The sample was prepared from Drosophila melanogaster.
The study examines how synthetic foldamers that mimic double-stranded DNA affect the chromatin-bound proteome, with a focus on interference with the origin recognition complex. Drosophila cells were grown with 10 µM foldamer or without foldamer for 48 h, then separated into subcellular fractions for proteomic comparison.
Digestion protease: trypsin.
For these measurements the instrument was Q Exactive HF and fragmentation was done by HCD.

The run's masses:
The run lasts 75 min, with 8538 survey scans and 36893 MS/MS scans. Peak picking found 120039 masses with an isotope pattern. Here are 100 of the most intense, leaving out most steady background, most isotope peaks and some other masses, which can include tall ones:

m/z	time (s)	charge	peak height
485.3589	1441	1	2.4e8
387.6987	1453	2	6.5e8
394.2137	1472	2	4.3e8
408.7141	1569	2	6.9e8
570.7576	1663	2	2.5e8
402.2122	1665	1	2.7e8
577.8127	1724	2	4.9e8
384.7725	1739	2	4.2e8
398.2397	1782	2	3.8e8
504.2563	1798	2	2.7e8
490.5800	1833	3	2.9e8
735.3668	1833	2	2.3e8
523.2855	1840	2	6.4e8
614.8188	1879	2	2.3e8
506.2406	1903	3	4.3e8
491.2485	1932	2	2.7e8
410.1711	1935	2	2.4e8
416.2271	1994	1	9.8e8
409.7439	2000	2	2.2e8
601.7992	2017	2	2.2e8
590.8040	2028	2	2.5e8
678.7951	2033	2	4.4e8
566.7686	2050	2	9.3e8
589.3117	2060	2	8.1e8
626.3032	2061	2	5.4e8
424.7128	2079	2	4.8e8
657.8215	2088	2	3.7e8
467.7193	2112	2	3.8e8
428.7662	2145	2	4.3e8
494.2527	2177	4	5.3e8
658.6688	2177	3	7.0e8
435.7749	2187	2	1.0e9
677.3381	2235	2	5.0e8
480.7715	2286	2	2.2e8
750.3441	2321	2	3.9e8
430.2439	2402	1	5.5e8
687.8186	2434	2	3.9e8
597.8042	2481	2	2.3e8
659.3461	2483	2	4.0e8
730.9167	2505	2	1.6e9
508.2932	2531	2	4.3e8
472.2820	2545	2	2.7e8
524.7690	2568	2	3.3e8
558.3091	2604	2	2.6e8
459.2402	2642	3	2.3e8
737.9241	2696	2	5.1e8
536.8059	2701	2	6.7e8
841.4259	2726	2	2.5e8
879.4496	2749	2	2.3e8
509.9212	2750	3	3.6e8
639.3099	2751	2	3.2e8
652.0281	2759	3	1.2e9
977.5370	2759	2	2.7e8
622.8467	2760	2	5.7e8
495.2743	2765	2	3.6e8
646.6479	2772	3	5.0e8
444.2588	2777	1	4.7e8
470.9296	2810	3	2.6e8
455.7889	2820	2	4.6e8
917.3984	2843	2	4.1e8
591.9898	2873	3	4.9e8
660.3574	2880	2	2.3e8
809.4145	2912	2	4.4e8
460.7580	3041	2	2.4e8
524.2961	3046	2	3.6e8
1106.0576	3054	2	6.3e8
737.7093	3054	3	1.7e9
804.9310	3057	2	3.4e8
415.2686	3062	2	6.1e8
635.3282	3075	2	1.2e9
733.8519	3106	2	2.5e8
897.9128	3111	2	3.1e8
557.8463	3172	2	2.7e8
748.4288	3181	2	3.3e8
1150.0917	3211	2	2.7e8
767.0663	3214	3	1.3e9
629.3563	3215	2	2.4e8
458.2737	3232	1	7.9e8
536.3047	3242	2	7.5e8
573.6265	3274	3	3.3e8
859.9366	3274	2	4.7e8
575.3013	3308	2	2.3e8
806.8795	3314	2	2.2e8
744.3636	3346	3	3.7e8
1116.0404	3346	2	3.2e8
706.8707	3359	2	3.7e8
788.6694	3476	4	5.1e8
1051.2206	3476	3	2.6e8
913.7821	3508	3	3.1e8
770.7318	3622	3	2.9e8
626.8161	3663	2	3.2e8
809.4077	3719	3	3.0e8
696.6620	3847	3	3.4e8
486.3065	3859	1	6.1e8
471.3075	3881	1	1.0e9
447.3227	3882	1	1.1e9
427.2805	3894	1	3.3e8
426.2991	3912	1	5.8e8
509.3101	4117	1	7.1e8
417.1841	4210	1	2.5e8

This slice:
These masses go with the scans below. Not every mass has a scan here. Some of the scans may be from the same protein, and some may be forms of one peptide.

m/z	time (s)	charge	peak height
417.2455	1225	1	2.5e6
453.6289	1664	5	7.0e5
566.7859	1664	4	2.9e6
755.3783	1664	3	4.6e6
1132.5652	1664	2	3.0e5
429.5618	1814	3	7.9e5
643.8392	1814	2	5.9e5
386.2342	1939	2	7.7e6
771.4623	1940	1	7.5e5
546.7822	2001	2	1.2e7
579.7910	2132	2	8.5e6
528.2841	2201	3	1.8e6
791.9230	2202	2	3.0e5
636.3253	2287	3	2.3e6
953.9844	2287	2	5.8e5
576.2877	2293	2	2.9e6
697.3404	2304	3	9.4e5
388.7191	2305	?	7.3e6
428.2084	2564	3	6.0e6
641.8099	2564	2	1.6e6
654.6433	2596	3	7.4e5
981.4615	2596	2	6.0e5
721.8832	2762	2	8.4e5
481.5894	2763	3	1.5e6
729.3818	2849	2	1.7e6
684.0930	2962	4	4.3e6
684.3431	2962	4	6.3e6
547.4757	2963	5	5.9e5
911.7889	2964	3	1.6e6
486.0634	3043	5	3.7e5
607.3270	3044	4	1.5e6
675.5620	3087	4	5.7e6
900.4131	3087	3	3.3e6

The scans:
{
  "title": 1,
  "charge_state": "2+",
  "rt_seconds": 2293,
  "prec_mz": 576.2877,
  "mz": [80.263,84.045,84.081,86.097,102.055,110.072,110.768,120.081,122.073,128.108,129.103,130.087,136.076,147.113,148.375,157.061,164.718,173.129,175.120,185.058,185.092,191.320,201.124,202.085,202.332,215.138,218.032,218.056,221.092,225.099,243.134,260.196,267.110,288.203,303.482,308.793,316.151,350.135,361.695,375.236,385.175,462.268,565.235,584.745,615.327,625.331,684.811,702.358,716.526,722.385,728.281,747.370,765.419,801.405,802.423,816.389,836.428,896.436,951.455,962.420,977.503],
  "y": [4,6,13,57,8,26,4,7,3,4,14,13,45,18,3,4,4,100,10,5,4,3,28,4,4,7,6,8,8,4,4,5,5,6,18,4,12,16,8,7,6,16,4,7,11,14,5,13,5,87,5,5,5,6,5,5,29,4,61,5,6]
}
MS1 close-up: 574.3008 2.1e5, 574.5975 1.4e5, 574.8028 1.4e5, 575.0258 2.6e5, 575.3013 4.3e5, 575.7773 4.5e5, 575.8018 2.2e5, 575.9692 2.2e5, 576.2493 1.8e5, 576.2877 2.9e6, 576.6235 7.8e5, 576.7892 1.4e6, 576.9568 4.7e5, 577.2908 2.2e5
Explained peaks: 173.129 -> a2, 722.385 -> y6, 951.455 -> y8, 86.097 -> immonium L/I, 136.076 -> immonium Y, 836.428 -> y7, 201.124 -> b2, 462.268 -> y4, 625.331 -> y5, 316.151 -> b3, 175.120 -> y1, 361.695 -> y6 2+, 375.236 -> y3, 288.203 -> y2
Sequence: SIDNPYSSIR (confidence 99%)
Protein: Tudor domain-containing protein krimp (krimp, A1ZAC4)

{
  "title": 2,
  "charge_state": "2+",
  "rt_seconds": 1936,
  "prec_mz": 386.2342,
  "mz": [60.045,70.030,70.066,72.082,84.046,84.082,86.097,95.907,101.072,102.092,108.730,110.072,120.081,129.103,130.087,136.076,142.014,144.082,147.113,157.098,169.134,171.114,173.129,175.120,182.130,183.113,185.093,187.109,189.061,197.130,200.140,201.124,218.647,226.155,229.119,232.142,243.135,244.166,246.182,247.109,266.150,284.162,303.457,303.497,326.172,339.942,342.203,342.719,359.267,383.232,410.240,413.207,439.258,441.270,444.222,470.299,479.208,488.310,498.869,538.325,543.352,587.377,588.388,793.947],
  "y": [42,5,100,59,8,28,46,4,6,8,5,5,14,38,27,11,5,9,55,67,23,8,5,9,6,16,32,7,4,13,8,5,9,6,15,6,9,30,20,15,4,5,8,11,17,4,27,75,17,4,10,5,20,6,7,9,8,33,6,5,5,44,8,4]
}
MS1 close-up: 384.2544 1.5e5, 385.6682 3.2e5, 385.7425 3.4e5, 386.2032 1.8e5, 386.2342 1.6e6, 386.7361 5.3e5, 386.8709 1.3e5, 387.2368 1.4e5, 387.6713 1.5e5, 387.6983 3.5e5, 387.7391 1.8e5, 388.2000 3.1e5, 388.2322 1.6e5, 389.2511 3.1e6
Explained peaks: 70.066 -> immonium P, 342.719 -> y6 2+, 157.098 -> a2, 72.082 -> immonium V, 147.113 -> y1, 86.097 -> immonium L/I, 587.377 -> y5, 60.045 -> a1, 129.103 -> y1-H2O, 488.310 -> y4, 185.093 -> b2, 84.082 -> immonium K-NH3, 130.087 -> y1-NH3, 342.203 -> int VEL, 169.134 -> int PV-CO, 439.258 -> int PVEL, 246.182 -> y2, 326.172 -> int PVE, 359.267 -> y3, 229.119 -> int VE, 197.130 -> int PV, 243.135 -> int EL, 470.299 -> y4-H2O, 84.046 -> immonium E-H2O, 441.270 -> int VELV, 201.124 -> int VE-CO, 284.162 -> b3, 538.325 -> int PVELV, 413.207 -> b4, 266.150 -> b3-H2O
Sequence: SPVELVK (confidence 99%)
Protein: Protein Mo25 (Mo25, P91891)

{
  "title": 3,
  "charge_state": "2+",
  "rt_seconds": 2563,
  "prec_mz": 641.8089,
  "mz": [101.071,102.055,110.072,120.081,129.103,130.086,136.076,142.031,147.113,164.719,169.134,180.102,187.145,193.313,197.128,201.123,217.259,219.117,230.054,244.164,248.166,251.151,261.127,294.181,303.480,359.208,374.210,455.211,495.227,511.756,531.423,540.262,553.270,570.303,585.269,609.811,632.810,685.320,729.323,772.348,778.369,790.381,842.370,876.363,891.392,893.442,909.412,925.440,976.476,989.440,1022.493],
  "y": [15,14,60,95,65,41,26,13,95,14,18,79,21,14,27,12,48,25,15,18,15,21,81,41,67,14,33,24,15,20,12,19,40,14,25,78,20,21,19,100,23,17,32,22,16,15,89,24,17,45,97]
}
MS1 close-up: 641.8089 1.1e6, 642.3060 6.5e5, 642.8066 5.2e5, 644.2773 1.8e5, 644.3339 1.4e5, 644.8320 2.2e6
Explained peaks: 772.348 -> y6, 1022.493 -> y8, 120.081 -> immonium F, 147.113 -> y1, 909.412 -> y7, 261.127 -> b2, 609.811 -> precursor-CH4SO 2+, 129.103 -> y1-H2O, 110.072 -> immonium H, 989.440 -> b8, 130.086 -> y1-NH3, 294.181 -> y2, 553.270 -> y4-NH3, 374.210 -> b3, 842.370 -> b7, 197.128 -> b2-CH4SO, 585.269 -> y9 2+, 925.440 -> b8-CH4SO, 455.211 -> y7 2+, 778.369 -> b7-CH4SO, 251.151 -> int LH, 685.320 -> y5, 632.810 -> precursor-H2O 2+, 511.756 -> y8 2+, 891.392 -> y7-H2O, 495.227 -> b8 2+, 102.055 -> immonium E
Sequence: IM(ox)LHSDEFFK (confidence 99%)
Protein: Protein Mo25 (Mo25, P91891)

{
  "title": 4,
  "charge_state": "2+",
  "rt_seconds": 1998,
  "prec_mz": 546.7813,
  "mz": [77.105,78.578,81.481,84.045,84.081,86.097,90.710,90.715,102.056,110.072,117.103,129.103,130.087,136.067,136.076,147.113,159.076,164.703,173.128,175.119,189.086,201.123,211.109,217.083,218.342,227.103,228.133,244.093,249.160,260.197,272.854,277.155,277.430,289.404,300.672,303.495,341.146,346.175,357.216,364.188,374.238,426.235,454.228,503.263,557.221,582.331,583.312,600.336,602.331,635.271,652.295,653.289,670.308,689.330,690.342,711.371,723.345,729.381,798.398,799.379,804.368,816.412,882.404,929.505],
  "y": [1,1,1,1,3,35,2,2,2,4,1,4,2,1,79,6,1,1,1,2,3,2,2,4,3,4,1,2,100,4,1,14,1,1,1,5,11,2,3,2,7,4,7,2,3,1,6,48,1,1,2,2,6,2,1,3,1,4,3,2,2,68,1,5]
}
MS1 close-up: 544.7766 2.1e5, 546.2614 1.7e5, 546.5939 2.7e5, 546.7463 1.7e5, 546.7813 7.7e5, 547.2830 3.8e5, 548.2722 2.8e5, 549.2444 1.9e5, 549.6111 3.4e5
Explained peaks: 249.160 -> a2, 136.076 -> immonium Y, 816.412 -> y7, 600.336 -> y5, 86.097 -> immonium L/I, 277.155 -> b2, 341.146 -> int PEN, 374.238 -> y3, 454.228 -> int PENL, 147.113 -> y1, 583.312 -> y5-NH3, 929.505 -> y8, 729.381 -> y6, 129.103 -> y1-H2O, 260.197 -> y2, 227.103 -> int EP, 217.083 -> int SE, 711.371 -> y6-H2O, 84.081 -> immonium K-NH3, 798.398 -> y7-H2O, 189.086 -> int SE-CO, 357.216 -> y3-NH3, 102.056 -> immonium E, 799.379 -> y7-NH3, 346.175 -> b3-H2O, 244.093 -> int EN, 364.188 -> b3, 201.123 -> int IS, 130.087 -> y1-NH3, 300.672 -> y5 2+, 582.331 -> y5-H2O, 84.045 -> immonium E-H2O, 173.128 -> int IS-CO, 228.133 -> int NL
Sequence: YISEPENLK (confidence 99%)
Protein: Protein Mo25 (Mo25, P91891)

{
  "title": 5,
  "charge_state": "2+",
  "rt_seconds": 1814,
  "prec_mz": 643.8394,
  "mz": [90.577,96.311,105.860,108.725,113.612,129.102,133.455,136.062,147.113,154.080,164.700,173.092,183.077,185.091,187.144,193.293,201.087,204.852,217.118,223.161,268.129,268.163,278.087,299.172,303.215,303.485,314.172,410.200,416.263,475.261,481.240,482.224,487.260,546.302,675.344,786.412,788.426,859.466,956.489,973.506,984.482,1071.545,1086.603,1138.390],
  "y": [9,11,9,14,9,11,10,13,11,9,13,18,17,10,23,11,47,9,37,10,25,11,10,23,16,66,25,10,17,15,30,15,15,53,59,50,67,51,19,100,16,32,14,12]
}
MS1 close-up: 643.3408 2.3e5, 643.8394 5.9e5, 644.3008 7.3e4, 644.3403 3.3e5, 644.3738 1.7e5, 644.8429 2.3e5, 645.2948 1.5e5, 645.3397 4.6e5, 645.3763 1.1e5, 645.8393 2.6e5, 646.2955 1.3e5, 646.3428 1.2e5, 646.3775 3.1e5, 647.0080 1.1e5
Explained peaks: 973.506 -> y9, 788.426 -> y7, 675.344 -> y6, 546.302 -> y5, 859.466 -> y8, 201.087 -> b2, 481.240 -> b5-H2O, 314.172 -> b3, 299.172 -> int AIN, 956.489 -> y9-NH3, 173.092 -> a2, 183.077 -> b2-H2O, 303.215 -> y2, 984.482 -> b10, 475.261 -> y4, 487.260 -> y9 2+, 482.224 -> b5-NH3, 1086.603 -> y10, 147.113 -> y1, 129.102 -> y1-H2O, 410.200 -> b4-H2O
Sequence: EAINALEAGDRK (confidence 99%)
Protein: Protein Mo25 (Mo25, P91891)

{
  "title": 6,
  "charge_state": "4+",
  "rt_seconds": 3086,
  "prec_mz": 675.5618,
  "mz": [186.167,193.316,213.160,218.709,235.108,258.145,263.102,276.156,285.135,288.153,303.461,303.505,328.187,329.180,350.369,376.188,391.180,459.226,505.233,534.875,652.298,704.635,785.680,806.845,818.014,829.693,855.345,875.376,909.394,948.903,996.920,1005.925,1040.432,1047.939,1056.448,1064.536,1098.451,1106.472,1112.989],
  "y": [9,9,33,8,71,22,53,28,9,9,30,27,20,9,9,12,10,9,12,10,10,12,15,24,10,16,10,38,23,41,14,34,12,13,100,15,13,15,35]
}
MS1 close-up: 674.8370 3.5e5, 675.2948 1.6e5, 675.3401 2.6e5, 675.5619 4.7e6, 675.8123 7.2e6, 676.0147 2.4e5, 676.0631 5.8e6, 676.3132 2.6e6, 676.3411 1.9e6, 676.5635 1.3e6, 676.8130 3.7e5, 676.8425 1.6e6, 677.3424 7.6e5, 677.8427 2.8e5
Explained peaks: 1056.448 -> y17 2+, 235.108 -> int DF-CO, 263.102 -> int DF, 948.903 -> y15 2+, 875.376 -> y14 2+, 1112.989 -> y18 2+, 1005.925 -> y16 2+, 213.160 -> b2, 276.156 -> y2, 806.845 -> y13 2+, 909.394 -> y7, 258.145 -> y2-H2O, 328.187 -> b3, 829.693 -> y20 3+, 996.920 -> y16-H2O 2+, 1047.939 -> y17-NH3 2+, 376.188 -> int DFL, 704.635 -> y17 3+, 391.180 -> y3, 652.298 -> y5, 285.135 -> int FH, 329.180 -> int LTN
Sequence: LVDFLTNFHTDRSEDEQFNDEK (confidence 99%)
Protein: Protein Mo25 (Mo25, P91891)

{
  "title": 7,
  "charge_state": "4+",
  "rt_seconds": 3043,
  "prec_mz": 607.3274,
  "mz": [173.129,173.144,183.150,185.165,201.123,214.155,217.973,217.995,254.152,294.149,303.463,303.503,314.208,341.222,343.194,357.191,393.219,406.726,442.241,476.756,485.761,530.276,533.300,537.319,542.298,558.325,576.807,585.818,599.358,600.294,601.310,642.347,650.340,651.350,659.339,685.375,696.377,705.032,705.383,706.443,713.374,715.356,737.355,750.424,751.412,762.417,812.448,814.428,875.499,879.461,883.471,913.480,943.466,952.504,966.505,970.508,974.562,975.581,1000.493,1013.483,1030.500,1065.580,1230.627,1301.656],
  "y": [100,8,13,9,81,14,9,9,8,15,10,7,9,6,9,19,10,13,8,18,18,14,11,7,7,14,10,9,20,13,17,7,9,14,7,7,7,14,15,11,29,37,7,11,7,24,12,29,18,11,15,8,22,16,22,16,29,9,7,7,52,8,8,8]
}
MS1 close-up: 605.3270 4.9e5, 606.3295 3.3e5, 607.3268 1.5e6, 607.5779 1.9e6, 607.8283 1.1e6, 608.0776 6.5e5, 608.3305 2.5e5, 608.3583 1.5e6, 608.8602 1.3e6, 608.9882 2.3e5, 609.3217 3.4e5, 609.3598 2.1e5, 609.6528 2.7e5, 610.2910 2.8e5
Explained peaks: 173.129 -> a2, 201.123 -> b2, 1030.500 -> y9, 715.356 -> y6, 814.428 -> y7, 713.374 -> int PLHDHL, 943.466 -> y8, 966.505 -> y9-CH4SO, 601.310 -> y5, 294.149 -> y2, 705.032 -> y19 3+, 530.276 -> y4, 600.294 -> int PLHDH, 750.424 -> y7-CH4SO, 393.219 -> y3, 314.208 -> b3, 1230.627 -> y11, 913.480 -> b8, 1301.656 -> y12, 1013.483 -> y9-NH3
Sequence: SLIPLHDHLVASLSEVNAHVM(ox)K (confidence 99%)
Protein: Tudor domain-containing protein krimp (krimp, A1ZAC4)

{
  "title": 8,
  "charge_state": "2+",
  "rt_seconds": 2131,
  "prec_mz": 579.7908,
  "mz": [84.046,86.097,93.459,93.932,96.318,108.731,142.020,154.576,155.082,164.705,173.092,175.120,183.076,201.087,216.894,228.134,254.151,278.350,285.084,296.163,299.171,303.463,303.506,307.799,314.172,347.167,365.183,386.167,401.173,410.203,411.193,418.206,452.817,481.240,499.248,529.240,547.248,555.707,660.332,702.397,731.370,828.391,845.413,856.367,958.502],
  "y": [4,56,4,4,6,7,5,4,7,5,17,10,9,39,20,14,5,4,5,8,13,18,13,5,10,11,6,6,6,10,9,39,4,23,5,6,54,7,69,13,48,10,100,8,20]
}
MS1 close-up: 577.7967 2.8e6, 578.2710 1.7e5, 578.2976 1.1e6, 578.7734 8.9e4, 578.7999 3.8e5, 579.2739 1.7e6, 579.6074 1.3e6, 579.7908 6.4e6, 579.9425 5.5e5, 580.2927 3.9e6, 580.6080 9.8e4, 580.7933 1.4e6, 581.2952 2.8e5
Compared with scan 5, this peptide measures about 128.10 Da lighter. The peaks in common include scan 5's b2 and b3. Shifted by that mass: scan 5's y2 to 175.120 (y1 here), y4 to 347.167 (y3 here), y5 to 418.206 (y4 here), y6 to 547.248 (y5 here), y7 to 660.332 (y6 here).
Explained peaks: 845.413 -> y8, 660.332 -> y6, 86.097 -> immonium L/I, 547.248 -> y5, 731.370 -> y7, 201.087 -> b2, 418.206 -> y4, 481.240 -> b5-H2O, 958.502 -> y9, 173.092 -> a2, 228.134 -> int IN, 299.171 -> int AIN, 347.167 -> y3, 314.172 -> b3, 175.120 -> y1, 410.203 -> b4-H2O, 828.391 -> y8-NH3, 183.076 -> b2-H2O, 411.193 -> b4-NH3, 296.163 -> b3-H2O, 529.240 -> y5-H2O, 499.248 -> b5, 84.046 -> immonium E-H2O
Sequence: EAINALEAGDR (confidence 99%)
Protein: Protein Mo25 (Mo25, P91891)

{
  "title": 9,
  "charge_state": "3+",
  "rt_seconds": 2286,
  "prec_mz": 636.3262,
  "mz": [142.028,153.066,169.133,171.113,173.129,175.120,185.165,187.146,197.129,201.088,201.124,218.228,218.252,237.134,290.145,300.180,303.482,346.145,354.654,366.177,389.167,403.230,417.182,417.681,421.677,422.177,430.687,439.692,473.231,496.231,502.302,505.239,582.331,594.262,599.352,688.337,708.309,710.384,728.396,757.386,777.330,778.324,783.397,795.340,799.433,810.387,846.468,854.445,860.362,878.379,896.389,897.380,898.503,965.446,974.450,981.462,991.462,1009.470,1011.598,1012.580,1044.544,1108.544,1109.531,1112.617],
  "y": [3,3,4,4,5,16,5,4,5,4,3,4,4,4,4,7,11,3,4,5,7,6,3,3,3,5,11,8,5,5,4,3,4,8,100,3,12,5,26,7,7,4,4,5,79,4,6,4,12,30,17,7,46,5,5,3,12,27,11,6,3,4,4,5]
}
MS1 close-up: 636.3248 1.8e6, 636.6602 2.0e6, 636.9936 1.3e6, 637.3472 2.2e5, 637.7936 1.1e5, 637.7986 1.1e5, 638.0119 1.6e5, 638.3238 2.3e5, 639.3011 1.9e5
Explained peaks: 599.352 -> y5, 799.433 -> y7, 898.503 -> y8, 878.379 -> b8-H2O, 1009.470 -> b9, 728.396 -> y6, 896.389 -> b8, 175.120 -> y1, 708.309 -> b6, 991.462 -> b9-H2O, 1011.598 -> y9, 439.692 -> b8-H2O 2+, 594.262 -> b5, 300.180 -> y5 2+, 777.330 -> b7-H2O, 389.167 -> b7-H2O 2+, 403.230 -> y3, 795.340 -> b7, 496.231 -> b9-H2O 2+, 710.384 -> y6-H2O, 1112.617 -> y10, 197.129 -> int PV, 366.177 -> b3, 171.113 -> int VA, 502.302 -> y4, 778.324 -> b7-NH3, 237.134 -> b2, 582.331 -> y5-NH3, 354.654 -> b6 2+, 169.133 -> int PV-CO, 201.088 -> int AE, 290.145 -> y2, 1108.544 -> b10, 346.145 -> b6-NH3 2+, 505.239 -> b9 2+
Sequence: VHENNNSTLVAEPVIDR (confidence 99%)
Protein: Tudor domain-containing protein krimp (krimp, A1ZAC4)

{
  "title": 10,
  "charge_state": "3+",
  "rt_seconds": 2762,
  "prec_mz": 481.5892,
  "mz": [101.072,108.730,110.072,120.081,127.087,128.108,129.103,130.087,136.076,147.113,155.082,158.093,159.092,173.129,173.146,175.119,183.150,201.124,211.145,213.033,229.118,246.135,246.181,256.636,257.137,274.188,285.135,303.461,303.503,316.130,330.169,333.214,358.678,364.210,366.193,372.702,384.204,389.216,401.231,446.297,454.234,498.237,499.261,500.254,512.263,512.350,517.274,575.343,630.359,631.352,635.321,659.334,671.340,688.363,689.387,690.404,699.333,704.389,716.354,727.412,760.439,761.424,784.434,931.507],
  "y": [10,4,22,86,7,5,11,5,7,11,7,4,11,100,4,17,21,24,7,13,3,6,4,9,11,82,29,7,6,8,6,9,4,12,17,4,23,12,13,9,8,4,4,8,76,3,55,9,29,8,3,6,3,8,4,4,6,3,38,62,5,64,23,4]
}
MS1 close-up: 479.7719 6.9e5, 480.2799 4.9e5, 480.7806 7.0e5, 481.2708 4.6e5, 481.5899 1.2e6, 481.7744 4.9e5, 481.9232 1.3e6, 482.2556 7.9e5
Explained peaks: 120.081 -> immonium F, 274.188 -> y2, 512.263 -> b4, 727.412 -> y6, 517.274 -> y4, 716.354 -> b6, 630.359 -> y5, 285.135 -> b2, 384.204 -> b3, 784.434 -> y7, 110.072 -> immonium H, 183.150 -> int PI-CO, 366.193 -> b3-H2O, 175.119 -> y1, 364.210 -> y6 2+, 389.216 -> y3, 101.072 -> immonium Q, 256.636 -> b4 2+, 688.363 -> a6, 454.234 -> int PIQD, 211.145 -> int PI, 155.082 -> int GP, 127.087 -> int GP-CO, 699.333 -> b6-NH3, 659.334 -> b5, 330.169 -> b5 2+, 931.507 -> y8, 358.678 -> b6 2+, 158.093 -> y1-NH3, 499.261 -> y4-H2O
Sequence: HFVQFGPIQDVR (confidence 99%)
Protein: RE71384p (Rox8, Q8SZP5)
Another precursor seems to contribute: TVWEISVK, 2+, precursor 481.27. Ions: 147.113 -> y1, 201.124 -> b2, 246.181 -> y2, 333.214 -> y3, 446.297 -> y4, 575.343 -> y5, 761.424 -> y6

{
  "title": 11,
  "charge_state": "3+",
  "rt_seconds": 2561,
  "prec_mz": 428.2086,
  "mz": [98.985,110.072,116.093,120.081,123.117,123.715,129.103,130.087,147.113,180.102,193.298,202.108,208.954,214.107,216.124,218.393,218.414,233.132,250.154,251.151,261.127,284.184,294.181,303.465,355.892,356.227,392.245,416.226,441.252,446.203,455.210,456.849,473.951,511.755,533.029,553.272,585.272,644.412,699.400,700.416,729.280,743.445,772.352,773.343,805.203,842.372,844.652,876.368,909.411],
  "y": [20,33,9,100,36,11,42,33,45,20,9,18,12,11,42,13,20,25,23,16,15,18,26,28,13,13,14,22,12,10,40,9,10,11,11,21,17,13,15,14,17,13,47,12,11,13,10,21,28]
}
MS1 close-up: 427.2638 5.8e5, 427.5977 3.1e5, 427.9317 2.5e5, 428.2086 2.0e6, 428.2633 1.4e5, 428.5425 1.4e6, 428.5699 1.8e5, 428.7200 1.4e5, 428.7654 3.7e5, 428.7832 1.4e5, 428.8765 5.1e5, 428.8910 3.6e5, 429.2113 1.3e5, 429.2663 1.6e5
Same neutral mass as scan 3, at another charge and at about the same time. Recurring here: that scan's b7, y1, y2, y6, y7, y7 2+, y8 2+ and y9 2+.
Explained peaks: 120.081 -> immonium F, 772.352 -> y6, 147.113 -> y1, 129.103 -> y1-H2O, 455.210 -> y7 2+, 130.087 -> y1-NH3, 110.072 -> immonium H, 909.411 -> y7, 294.181 -> y2, 233.132 -> a2, 553.272 -> y4-NH3, 585.272 -> y9 2+, 251.151 -> int LH, 261.127 -> b2, 842.372 -> b7, 441.252 -> y3, 511.755 -> y8 2+, 446.203 -> y7-H2O 2+
Sequence: IM(ox)LHSDEFFK (confidence 99%)
Protein: Protein Mo25 (Mo25, P91891)

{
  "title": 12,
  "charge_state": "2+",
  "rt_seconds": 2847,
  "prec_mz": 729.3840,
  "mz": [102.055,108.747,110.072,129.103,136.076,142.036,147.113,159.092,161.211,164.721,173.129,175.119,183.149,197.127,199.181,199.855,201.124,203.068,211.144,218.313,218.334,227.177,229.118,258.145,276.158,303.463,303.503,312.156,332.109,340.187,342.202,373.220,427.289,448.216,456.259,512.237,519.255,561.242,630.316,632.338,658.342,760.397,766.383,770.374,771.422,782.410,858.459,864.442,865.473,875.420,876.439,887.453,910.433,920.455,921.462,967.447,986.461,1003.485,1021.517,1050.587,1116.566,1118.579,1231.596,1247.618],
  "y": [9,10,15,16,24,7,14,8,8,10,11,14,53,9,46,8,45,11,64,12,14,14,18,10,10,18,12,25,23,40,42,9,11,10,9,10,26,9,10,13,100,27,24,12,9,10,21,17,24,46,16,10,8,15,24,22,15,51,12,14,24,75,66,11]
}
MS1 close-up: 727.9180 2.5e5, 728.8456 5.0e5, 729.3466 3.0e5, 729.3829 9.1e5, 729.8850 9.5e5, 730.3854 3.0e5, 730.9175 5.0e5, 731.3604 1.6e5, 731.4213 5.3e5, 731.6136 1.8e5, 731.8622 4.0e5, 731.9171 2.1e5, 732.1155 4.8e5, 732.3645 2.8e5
Explained peaks: 1231.596 -> y11, 1003.485 -> y9, 199.181 -> a2, 875.420 -> y8, 342.202 -> b3, 760.397 -> y7, 519.255 -> y5, 1116.566 -> y10, 986.461 -> y9-NH3, 227.177 -> b2, 175.119 -> y1, 632.338 -> y6, 448.216 -> y4, 102.055 -> immonium E
Sequence: LIDIQDQIASGER (confidence 99%)
Protein: Peptide-N(4)-(N-acetyl-beta-glucosaminyl)asparagine amidase (Pngl, Q7KRR5)

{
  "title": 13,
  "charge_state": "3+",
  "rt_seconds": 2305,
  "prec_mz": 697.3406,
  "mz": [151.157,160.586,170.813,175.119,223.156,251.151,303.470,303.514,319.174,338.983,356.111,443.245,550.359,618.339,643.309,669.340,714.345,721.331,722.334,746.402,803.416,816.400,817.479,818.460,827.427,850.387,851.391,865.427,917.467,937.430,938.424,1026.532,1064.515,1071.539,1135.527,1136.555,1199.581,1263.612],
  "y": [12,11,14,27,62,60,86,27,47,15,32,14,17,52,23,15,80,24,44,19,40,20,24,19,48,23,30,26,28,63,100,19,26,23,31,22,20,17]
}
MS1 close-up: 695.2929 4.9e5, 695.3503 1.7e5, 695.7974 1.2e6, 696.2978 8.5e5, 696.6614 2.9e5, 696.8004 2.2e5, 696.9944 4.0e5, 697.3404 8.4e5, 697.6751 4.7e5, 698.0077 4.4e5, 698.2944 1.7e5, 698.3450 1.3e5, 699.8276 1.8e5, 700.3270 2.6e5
Explained peaks: 714.345 -> b7, 937.430 -> y17-NH3 2+, 618.339 -> y5, 827.427 -> b8, 319.174 -> y3, 803.416 -> y7, 1135.527 -> y10, 917.467 -> y8, 175.119 -> y1, 1064.515 -> y9, 1071.539 -> y10-CH4SO, 643.309 -> b6, 1026.532 -> b10, 746.402 -> y6, 1263.612 -> y11
Sequence: KAEAENAIQAM(ox)NGQWIGSR (confidence 99%)
Protein: RE71384p (Rox8, Q8SZP5)

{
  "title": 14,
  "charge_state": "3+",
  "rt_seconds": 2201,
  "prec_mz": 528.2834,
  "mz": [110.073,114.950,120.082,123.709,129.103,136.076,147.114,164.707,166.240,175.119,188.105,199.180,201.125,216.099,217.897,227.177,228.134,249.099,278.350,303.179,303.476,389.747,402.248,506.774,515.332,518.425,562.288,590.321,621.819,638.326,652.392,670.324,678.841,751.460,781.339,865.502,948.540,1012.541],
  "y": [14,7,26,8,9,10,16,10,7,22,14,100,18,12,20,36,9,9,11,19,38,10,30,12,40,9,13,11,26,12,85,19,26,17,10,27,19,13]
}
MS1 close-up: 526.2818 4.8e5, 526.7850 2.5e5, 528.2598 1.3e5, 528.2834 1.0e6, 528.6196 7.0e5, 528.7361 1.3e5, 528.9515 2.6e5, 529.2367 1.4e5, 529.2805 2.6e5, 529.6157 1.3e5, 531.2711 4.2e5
Explained peaks: 199.180 -> a2, 652.392 -> y5, 515.332 -> y4, 227.177 -> b2, 402.248 -> y3, 865.502 -> y7, 678.841 -> y11 2+, 621.819 -> y10 2+, 175.119 -> y1, 670.324 -> y11-NH3 2+, 948.540 -> y8-CH4SO, 303.179 -> y2, 751.460 -> y6, 110.073 -> immonium H, 188.105 -> int NT-CO, 562.288 -> y9-H2O 2+, 1012.541 -> y8, 216.099 -> int NT, 506.774 -> y8 2+, 228.134 -> int LN
Sequence: LLNTEM(ox)NVHLVQR (confidence 99%)
Protein: Tudor domain-containing protein krimp (krimp, A1ZAC4)

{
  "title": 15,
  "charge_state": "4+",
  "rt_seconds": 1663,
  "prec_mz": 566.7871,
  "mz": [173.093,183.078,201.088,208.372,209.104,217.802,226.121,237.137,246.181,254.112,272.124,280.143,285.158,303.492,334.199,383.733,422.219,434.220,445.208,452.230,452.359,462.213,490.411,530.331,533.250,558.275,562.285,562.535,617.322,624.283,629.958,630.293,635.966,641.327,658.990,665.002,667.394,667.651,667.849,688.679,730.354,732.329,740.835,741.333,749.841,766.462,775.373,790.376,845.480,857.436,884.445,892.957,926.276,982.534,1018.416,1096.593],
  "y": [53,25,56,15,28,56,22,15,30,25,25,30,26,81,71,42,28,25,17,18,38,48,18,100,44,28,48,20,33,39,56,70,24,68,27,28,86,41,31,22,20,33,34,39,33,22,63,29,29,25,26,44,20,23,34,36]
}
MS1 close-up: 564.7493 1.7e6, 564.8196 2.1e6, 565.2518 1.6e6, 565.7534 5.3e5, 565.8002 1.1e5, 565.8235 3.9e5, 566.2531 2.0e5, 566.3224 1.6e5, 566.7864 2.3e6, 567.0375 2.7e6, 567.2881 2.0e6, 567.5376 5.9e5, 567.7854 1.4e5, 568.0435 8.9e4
Explained peaks: 530.331 -> y5, 667.394 -> y6, 334.199 -> y6 2+, 641.327 -> y17 3+, 775.373 -> b8-H2O, 201.088 -> b2, 173.093 -> a2, 562.285 -> precursor-H2O 4+, 462.213 -> b5-H2O, 533.250 -> b15 3+, 892.957 -> y16 2+, 383.733 -> y7 2+, 741.333 -> b14-NH3 2+, 1096.593 -> y10, 740.835 -> b14-H2O 2+, 617.322 -> y11 2+, 749.841 -> b14 2+, 667.849 -> y12 2+, 246.181 -> y2, 280.143 -> int AAH, 790.376 -> b15-H2O 2+, 209.104 -> int AH, 422.219 -> int HGNL, 665.002 -> y18 3+, 285.158 -> int GNL, 884.445 -> y16-NH3 2+, 272.124 -> b3, 857.436 -> y15 2+, 254.112 -> b3-H2O, 183.078 -> b2-H2O, 635.966 -> b18 3+, 982.534 -> y9, 688.679 -> y19 3+, 766.462 -> y7, 562.535 -> precursor-NH3 4+, 237.137 -> int VH
Sequence: EAAAHAIEHTHNSEVHGNLVK (confidence 99%)
Protein: RE71384p (Rox8, Q8SZP5)

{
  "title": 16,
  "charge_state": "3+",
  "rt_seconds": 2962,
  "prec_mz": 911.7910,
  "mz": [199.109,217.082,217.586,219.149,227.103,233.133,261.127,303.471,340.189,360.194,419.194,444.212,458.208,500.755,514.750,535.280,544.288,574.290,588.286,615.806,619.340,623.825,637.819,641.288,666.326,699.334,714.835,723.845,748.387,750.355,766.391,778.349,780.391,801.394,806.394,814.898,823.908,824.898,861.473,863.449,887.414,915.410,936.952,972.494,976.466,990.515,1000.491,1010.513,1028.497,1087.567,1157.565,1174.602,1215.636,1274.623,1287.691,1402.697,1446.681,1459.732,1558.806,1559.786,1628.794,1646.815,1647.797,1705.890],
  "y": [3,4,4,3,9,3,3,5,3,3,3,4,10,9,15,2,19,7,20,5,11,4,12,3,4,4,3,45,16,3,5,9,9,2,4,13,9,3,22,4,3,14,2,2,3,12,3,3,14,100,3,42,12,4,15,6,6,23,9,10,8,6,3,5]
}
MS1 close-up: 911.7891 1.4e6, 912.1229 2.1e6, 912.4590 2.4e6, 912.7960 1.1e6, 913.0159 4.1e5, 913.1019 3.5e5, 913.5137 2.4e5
Explained peaks: 1087.567 -> y9, 723.845 -> b13 2+, 1174.602 -> y10, 1459.732 -> y13, 861.473 -> y7, 588.286 -> b10 2+, 544.288 -> y9 2+, 748.387 -> y6, 514.750 -> b9 2+, 1287.691 -> y11, 915.410 -> b8, 1028.497 -> b9, 814.898 -> b15-H2O 2+, 990.515 -> y8, 637.819 -> b11 2+, 619.340 -> y5, 458.208 -> b8 2+, 1559.786 -> b14, 778.349 -> b7, 823.908 -> b15 2+, 1558.806 -> y14, 227.103 -> int PE, 780.391 -> b14 2+, 1628.794 -> b15-H2O, 1402.697 -> y12, 1446.681 -> b13, 1646.815 -> b15, 1705.890 -> y15, 1274.623 -> b11, 217.082 -> b2, 666.326 -> b12 2+, 419.194 -> int FVGD, 887.414 -> a8, 641.288 -> b6, 199.109 -> int PE-CO, 714.835 -> b13-H2O 2+, 1157.565 -> b10-H2O, 340.189 -> int PEI, 750.355 -> a7, 535.280 -> y9-H2O 2+, 936.952 -> b17 2+, 972.494 -> y8-H2O
Sequence: TDISSHHHIFVGDLSPEIETETLR (confidence 99%)
Protein: RE71384p (Rox8, Q8SZP5)

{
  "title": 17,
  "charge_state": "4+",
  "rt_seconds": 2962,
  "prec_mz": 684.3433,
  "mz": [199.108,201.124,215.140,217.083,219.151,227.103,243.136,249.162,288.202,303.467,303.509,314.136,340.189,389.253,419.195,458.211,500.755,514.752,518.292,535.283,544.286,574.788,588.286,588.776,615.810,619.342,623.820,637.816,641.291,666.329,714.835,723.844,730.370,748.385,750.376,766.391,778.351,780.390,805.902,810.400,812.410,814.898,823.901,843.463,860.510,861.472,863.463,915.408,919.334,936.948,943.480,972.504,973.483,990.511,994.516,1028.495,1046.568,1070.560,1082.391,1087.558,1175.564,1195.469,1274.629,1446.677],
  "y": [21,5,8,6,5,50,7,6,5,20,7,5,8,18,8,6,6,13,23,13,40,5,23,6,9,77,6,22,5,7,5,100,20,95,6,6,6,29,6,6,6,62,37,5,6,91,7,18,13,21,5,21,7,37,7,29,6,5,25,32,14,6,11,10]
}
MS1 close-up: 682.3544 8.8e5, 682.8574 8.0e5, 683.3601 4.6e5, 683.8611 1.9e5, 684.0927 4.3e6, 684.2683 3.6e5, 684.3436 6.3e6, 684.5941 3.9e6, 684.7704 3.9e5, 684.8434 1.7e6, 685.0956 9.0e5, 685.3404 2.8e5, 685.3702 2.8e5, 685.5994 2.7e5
Explained peaks: 723.844 -> b13 2+, 748.385 -> y6, 861.472 -> y7, 619.342 -> y5, 814.898 -> b15-H2O 2+, 227.103 -> int PE, 544.286 -> y9 2+, 990.511 -> y8, 823.901 -> b15 2+, 1087.558 -> y9, 1028.495 -> b9, 780.390 -> b14 2+, 518.292 -> y4, 588.286 -> b10 2+, 637.816 -> b11 2+, 936.948 -> b17 2+, 199.108 -> int PE-CO, 972.504 -> y8-H2O, 730.370 -> y13 2+, 915.408 -> b8, 389.253 -> y3, 1175.564 -> b10, 535.283 -> y9-H2O 2+, 514.752 -> b9 2+, 1274.629 -> b11, 1446.677 -> b13, 419.195 -> int FVGD, 215.140 -> int TL, 340.189 -> int PEI, 973.483 -> y8-NH3, 243.136 -> int EI, 666.329 -> b12 2+, 458.211 -> b8 2+, 217.083 -> b2, 778.351 -> b7, 314.136 -> int SPE, 201.124 -> int IS, 714.835 -> b13-H2O 2+, 843.463 -> y7-H2O, 641.291 -> b6, 288.202 -> y2
Sequence: TDISSHHHIFVGDLSPEIETETLR at M+1 (confidence 99%)
Protein: RE71384p (Rox8, Q8SZP5)

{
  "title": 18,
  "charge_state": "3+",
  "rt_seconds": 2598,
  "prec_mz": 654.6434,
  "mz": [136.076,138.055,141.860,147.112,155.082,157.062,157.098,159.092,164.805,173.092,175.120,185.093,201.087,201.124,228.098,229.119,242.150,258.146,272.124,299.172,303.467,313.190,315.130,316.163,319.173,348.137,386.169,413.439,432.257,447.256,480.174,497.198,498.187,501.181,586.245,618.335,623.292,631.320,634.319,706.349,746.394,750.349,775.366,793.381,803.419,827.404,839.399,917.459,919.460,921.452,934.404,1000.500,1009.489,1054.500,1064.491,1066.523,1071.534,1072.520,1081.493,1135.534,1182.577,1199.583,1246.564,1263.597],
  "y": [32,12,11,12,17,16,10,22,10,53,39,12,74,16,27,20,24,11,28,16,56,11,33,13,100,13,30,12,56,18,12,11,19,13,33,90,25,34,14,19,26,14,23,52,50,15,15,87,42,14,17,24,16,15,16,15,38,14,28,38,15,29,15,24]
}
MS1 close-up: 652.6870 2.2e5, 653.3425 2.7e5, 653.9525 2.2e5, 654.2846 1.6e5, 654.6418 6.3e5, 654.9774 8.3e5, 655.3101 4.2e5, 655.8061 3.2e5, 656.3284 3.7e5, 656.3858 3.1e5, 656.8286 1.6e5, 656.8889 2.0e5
Compared with scan 13, the neutral mass is about 128.09 Da lighter. The peaks in common include scan 13's y3, y5, y6, y7, y8, y9, y10 and y11. Moved by the same mass: that scan's b7 to 586.245 (b6 here).
Explained peaks: 319.173 -> y3, 618.335 -> y5, 917.459 -> y8, 201.087 -> b2, 432.257 -> y4, 173.092 -> a2, 803.419 -> y7, 175.120 -> y1, 1071.534 -> y10-CH4SO, 1135.534 -> y10, 315.130 -> int AEN, 586.245 -> b6, 386.169 -> int AENA, 272.124 -> b3, 746.394 -> y6, 623.292 -> y11-H2O 2+, 1000.500 -> y9-CH4SO, 242.150 -> int IQ, 1263.597 -> y11, 159.092 -> immonium W, 498.187 -> b5-NH3, 1064.491 -> y9, 299.172 -> int NAI, 1246.564 -> y11-NH3, 313.190 -> int AIQ, 258.146 -> int IGS, 497.198 -> b5-H2O
Sequence: AEAENAIQAM(ox)NGQWIGSR (confidence 99%)
Protein: RE71384p (Rox8, Q8SZP5)

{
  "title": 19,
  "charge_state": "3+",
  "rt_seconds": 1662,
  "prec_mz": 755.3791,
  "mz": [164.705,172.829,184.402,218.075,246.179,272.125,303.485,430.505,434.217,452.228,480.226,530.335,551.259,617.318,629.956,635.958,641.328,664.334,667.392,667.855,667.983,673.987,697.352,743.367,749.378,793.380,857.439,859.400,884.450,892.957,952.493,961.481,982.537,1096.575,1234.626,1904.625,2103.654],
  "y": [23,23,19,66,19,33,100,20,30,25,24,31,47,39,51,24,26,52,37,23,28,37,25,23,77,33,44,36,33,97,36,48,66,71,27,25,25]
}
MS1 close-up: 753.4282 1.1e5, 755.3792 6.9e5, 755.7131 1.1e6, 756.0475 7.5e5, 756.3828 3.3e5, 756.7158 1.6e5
Same neutral mass as scan 15, in a different charge state and at about the same time. Shared peaks include scan 15's y5, y6, y9, y10, y11 2+, y12 2+, y15 2+ and y16 2+.
Explained peaks: 892.957 -> y16 2+, 749.378 -> precursor-H2O 3+, 1096.575 -> y10, 982.537 -> y9, 664.334 -> b7, 961.481 -> y17 2+, 551.259 -> b6, 857.439 -> y15 2+, 617.318 -> y11 2+, 667.392 -> y6, 952.493 -> y17-H2O 2+, 859.400 -> b16-NH3 2+, 793.380 -> b8, 272.125 -> b3, 884.450 -> y16-NH3 2+, 530.335 -> y5, 452.228 -> a5, 480.226 -> b5, 667.855 -> y12 2+, 246.179 -> y2
Sequence: EAAAHAIEHTHNSEVHGNLVK (confidence 99%)
Protein: RE71384p (Rox8, Q8SZP5)

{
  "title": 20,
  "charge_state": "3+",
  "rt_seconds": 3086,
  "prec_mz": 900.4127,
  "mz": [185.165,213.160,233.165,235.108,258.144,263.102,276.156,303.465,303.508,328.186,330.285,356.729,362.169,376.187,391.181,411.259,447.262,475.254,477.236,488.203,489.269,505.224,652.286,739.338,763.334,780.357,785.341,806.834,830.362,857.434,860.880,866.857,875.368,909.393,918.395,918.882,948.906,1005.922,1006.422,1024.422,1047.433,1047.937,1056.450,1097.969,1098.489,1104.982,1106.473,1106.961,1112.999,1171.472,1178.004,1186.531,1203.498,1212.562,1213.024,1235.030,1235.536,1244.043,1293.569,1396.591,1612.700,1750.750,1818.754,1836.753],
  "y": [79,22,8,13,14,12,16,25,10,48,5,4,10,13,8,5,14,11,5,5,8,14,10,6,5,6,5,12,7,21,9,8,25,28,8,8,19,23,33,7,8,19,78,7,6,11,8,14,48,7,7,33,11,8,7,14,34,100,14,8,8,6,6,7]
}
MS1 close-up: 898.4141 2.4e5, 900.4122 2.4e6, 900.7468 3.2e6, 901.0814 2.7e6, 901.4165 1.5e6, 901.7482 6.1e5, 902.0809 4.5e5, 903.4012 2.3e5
The same neutral mass as scan 6, in a different charge state and at about the same time. The peaks in common include scan 6's y5, y7, y13 2+, y14 2+, y15 2+, y16 2+, y17 2+ and y18 2+.
Explained peaks: 1244.043 -> y20 2+, 185.165 -> a2, 1056.450 -> y17 2+, 1112.999 -> y18 2+, 328.186 -> b3, 1235.536 -> y20-NH3 2+, 1006.422 -> y8-H2O, 1186.531 -> y19 2+, 909.393 -> y7, 875.368 -> y14 2+, 1005.922 -> y16 2+, 213.160 -> b2, 1047.937 -> y17-NH3 2+, 948.906 -> y15 2+, 276.156 -> y2, 1293.569 -> y21 2+, 505.224 -> y4, 258.144 -> y2-H2O, 1235.030 -> y20-H2O 2+, 447.262 -> a4, 376.187 -> int DFL, 235.108 -> int DF-CO, 806.834 -> y13 2+, 263.102 -> int DF, 475.254 -> b4, 362.169 -> int VDF, 652.286 -> y5, 1396.591 -> y11, 866.857 -> y14-NH3 2+, 391.181 -> y3, 1047.433 -> y17-H2O 2+, 1212.562 -> b20 2+, 1612.700 -> y13, 1178.004 -> y19-NH3 2+, 1024.422 -> y8, 780.357 -> y6, 763.334 -> y6-NH3, 488.203 -> y4-NH3, 477.236 -> int DFLT
Sequence: LVDFLTNFHTDRSEDEQFNDEK (confidence 99%)
Protein: Protein Mo25 (Mo25, P91891)

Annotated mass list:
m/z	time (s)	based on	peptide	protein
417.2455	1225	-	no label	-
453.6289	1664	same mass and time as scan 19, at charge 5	EAAAHAIEHTHNSEVHGNLVK	Rox8
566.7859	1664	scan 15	EAAAHAIEHTHNSEVHGNLVK	Rox8
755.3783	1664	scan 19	EAAAHAIEHTHNSEVHGNLVK	Rox8
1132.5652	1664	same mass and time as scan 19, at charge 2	EAAAHAIEHTHNSEVHGNLVK	Rox8
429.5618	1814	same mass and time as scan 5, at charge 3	EAINALEAGDRK	Mo25
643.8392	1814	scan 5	EAINALEAGDRK	Mo25
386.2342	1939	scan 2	SPVELVK	Mo25
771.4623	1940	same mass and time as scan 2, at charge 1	SPVELVK	Mo25
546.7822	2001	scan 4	YISEPENLK	Mo25
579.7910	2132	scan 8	EAINALEAGDR	Mo25
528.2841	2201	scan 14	LLNTEM(ox)NVHLVQR	krimp
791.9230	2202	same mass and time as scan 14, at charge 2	LLNTEM(ox)NVHLVQR	krimp
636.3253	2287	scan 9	VHENNNSTLVAEPVIDR	krimp
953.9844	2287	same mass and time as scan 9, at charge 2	VHENNNSTLVAEPVIDR	krimp
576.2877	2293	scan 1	SIDNPYSSIR	krimp
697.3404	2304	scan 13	KAEAENAIQAM(ox)NGQWIGSR	Rox8
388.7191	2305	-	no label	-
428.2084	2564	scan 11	IM(ox)LHSDEFFK	Mo25
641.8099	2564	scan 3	IM(ox)LHSDEFFK	Mo25
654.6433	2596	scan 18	AEAENAIQAM(ox)NGQWIGSR	Rox8
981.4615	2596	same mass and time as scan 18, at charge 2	AEAENAIQAM(ox)NGQWIGSR	Rox8
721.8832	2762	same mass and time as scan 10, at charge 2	HFVQFGPIQDVR	Rox8
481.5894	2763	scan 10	HFVQFGPIQDVR	Rox8
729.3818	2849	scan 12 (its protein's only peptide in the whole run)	LIDIQDQIASGER	Pngl (rests on one peptide)
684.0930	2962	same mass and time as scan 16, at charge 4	TDISSHHHIFVGDLSPEIETETLR	Rox8
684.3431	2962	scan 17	TDISSHHHIFVGDLSPEIETETLR at M+1	Rox8
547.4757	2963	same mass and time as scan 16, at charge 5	TDISSHHHIFVGDLSPEIETETLR	Rox8
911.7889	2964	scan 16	TDISSHHHIFVGDLSPEIETETLR	Rox8
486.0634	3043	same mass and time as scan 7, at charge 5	SLIPLHDHLVASLSEVNAHVM(ox)K	krimp
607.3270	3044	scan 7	SLIPLHDHLVASLSEVNAHVM(ox)K	krimp
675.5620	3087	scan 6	LVDFLTNFHTDRSEDEQFNDEK	Mo25
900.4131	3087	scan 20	LVDFLTNFHTDRSEDEQFNDEK	Mo25

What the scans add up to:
- Scans 1, 7, 9 and 14: 4 peptides of Tudor domain-containing protein krimp (krimp, A1ZAC4). These scans cover residues 51-72, 95-104, 451-467 and 704-716 of its 746 residues.
- Scans 2, 3, 4, 5, 6, 8, 11 and 20: 6 peptides of Protein Mo25 (Mo25, P91891). These scans cover residues 10-16, 20-31, 158-167, 249-257 and 302-323 of its 339 residues.
- Scans 10, 13, 15, 16, 17, 18 and 19: 5 peptides of RE71384p (Rox8, Q8SZP5). These scans cover residues 89-112, 146-164, 241-252 and 268-288 of its 470 residues.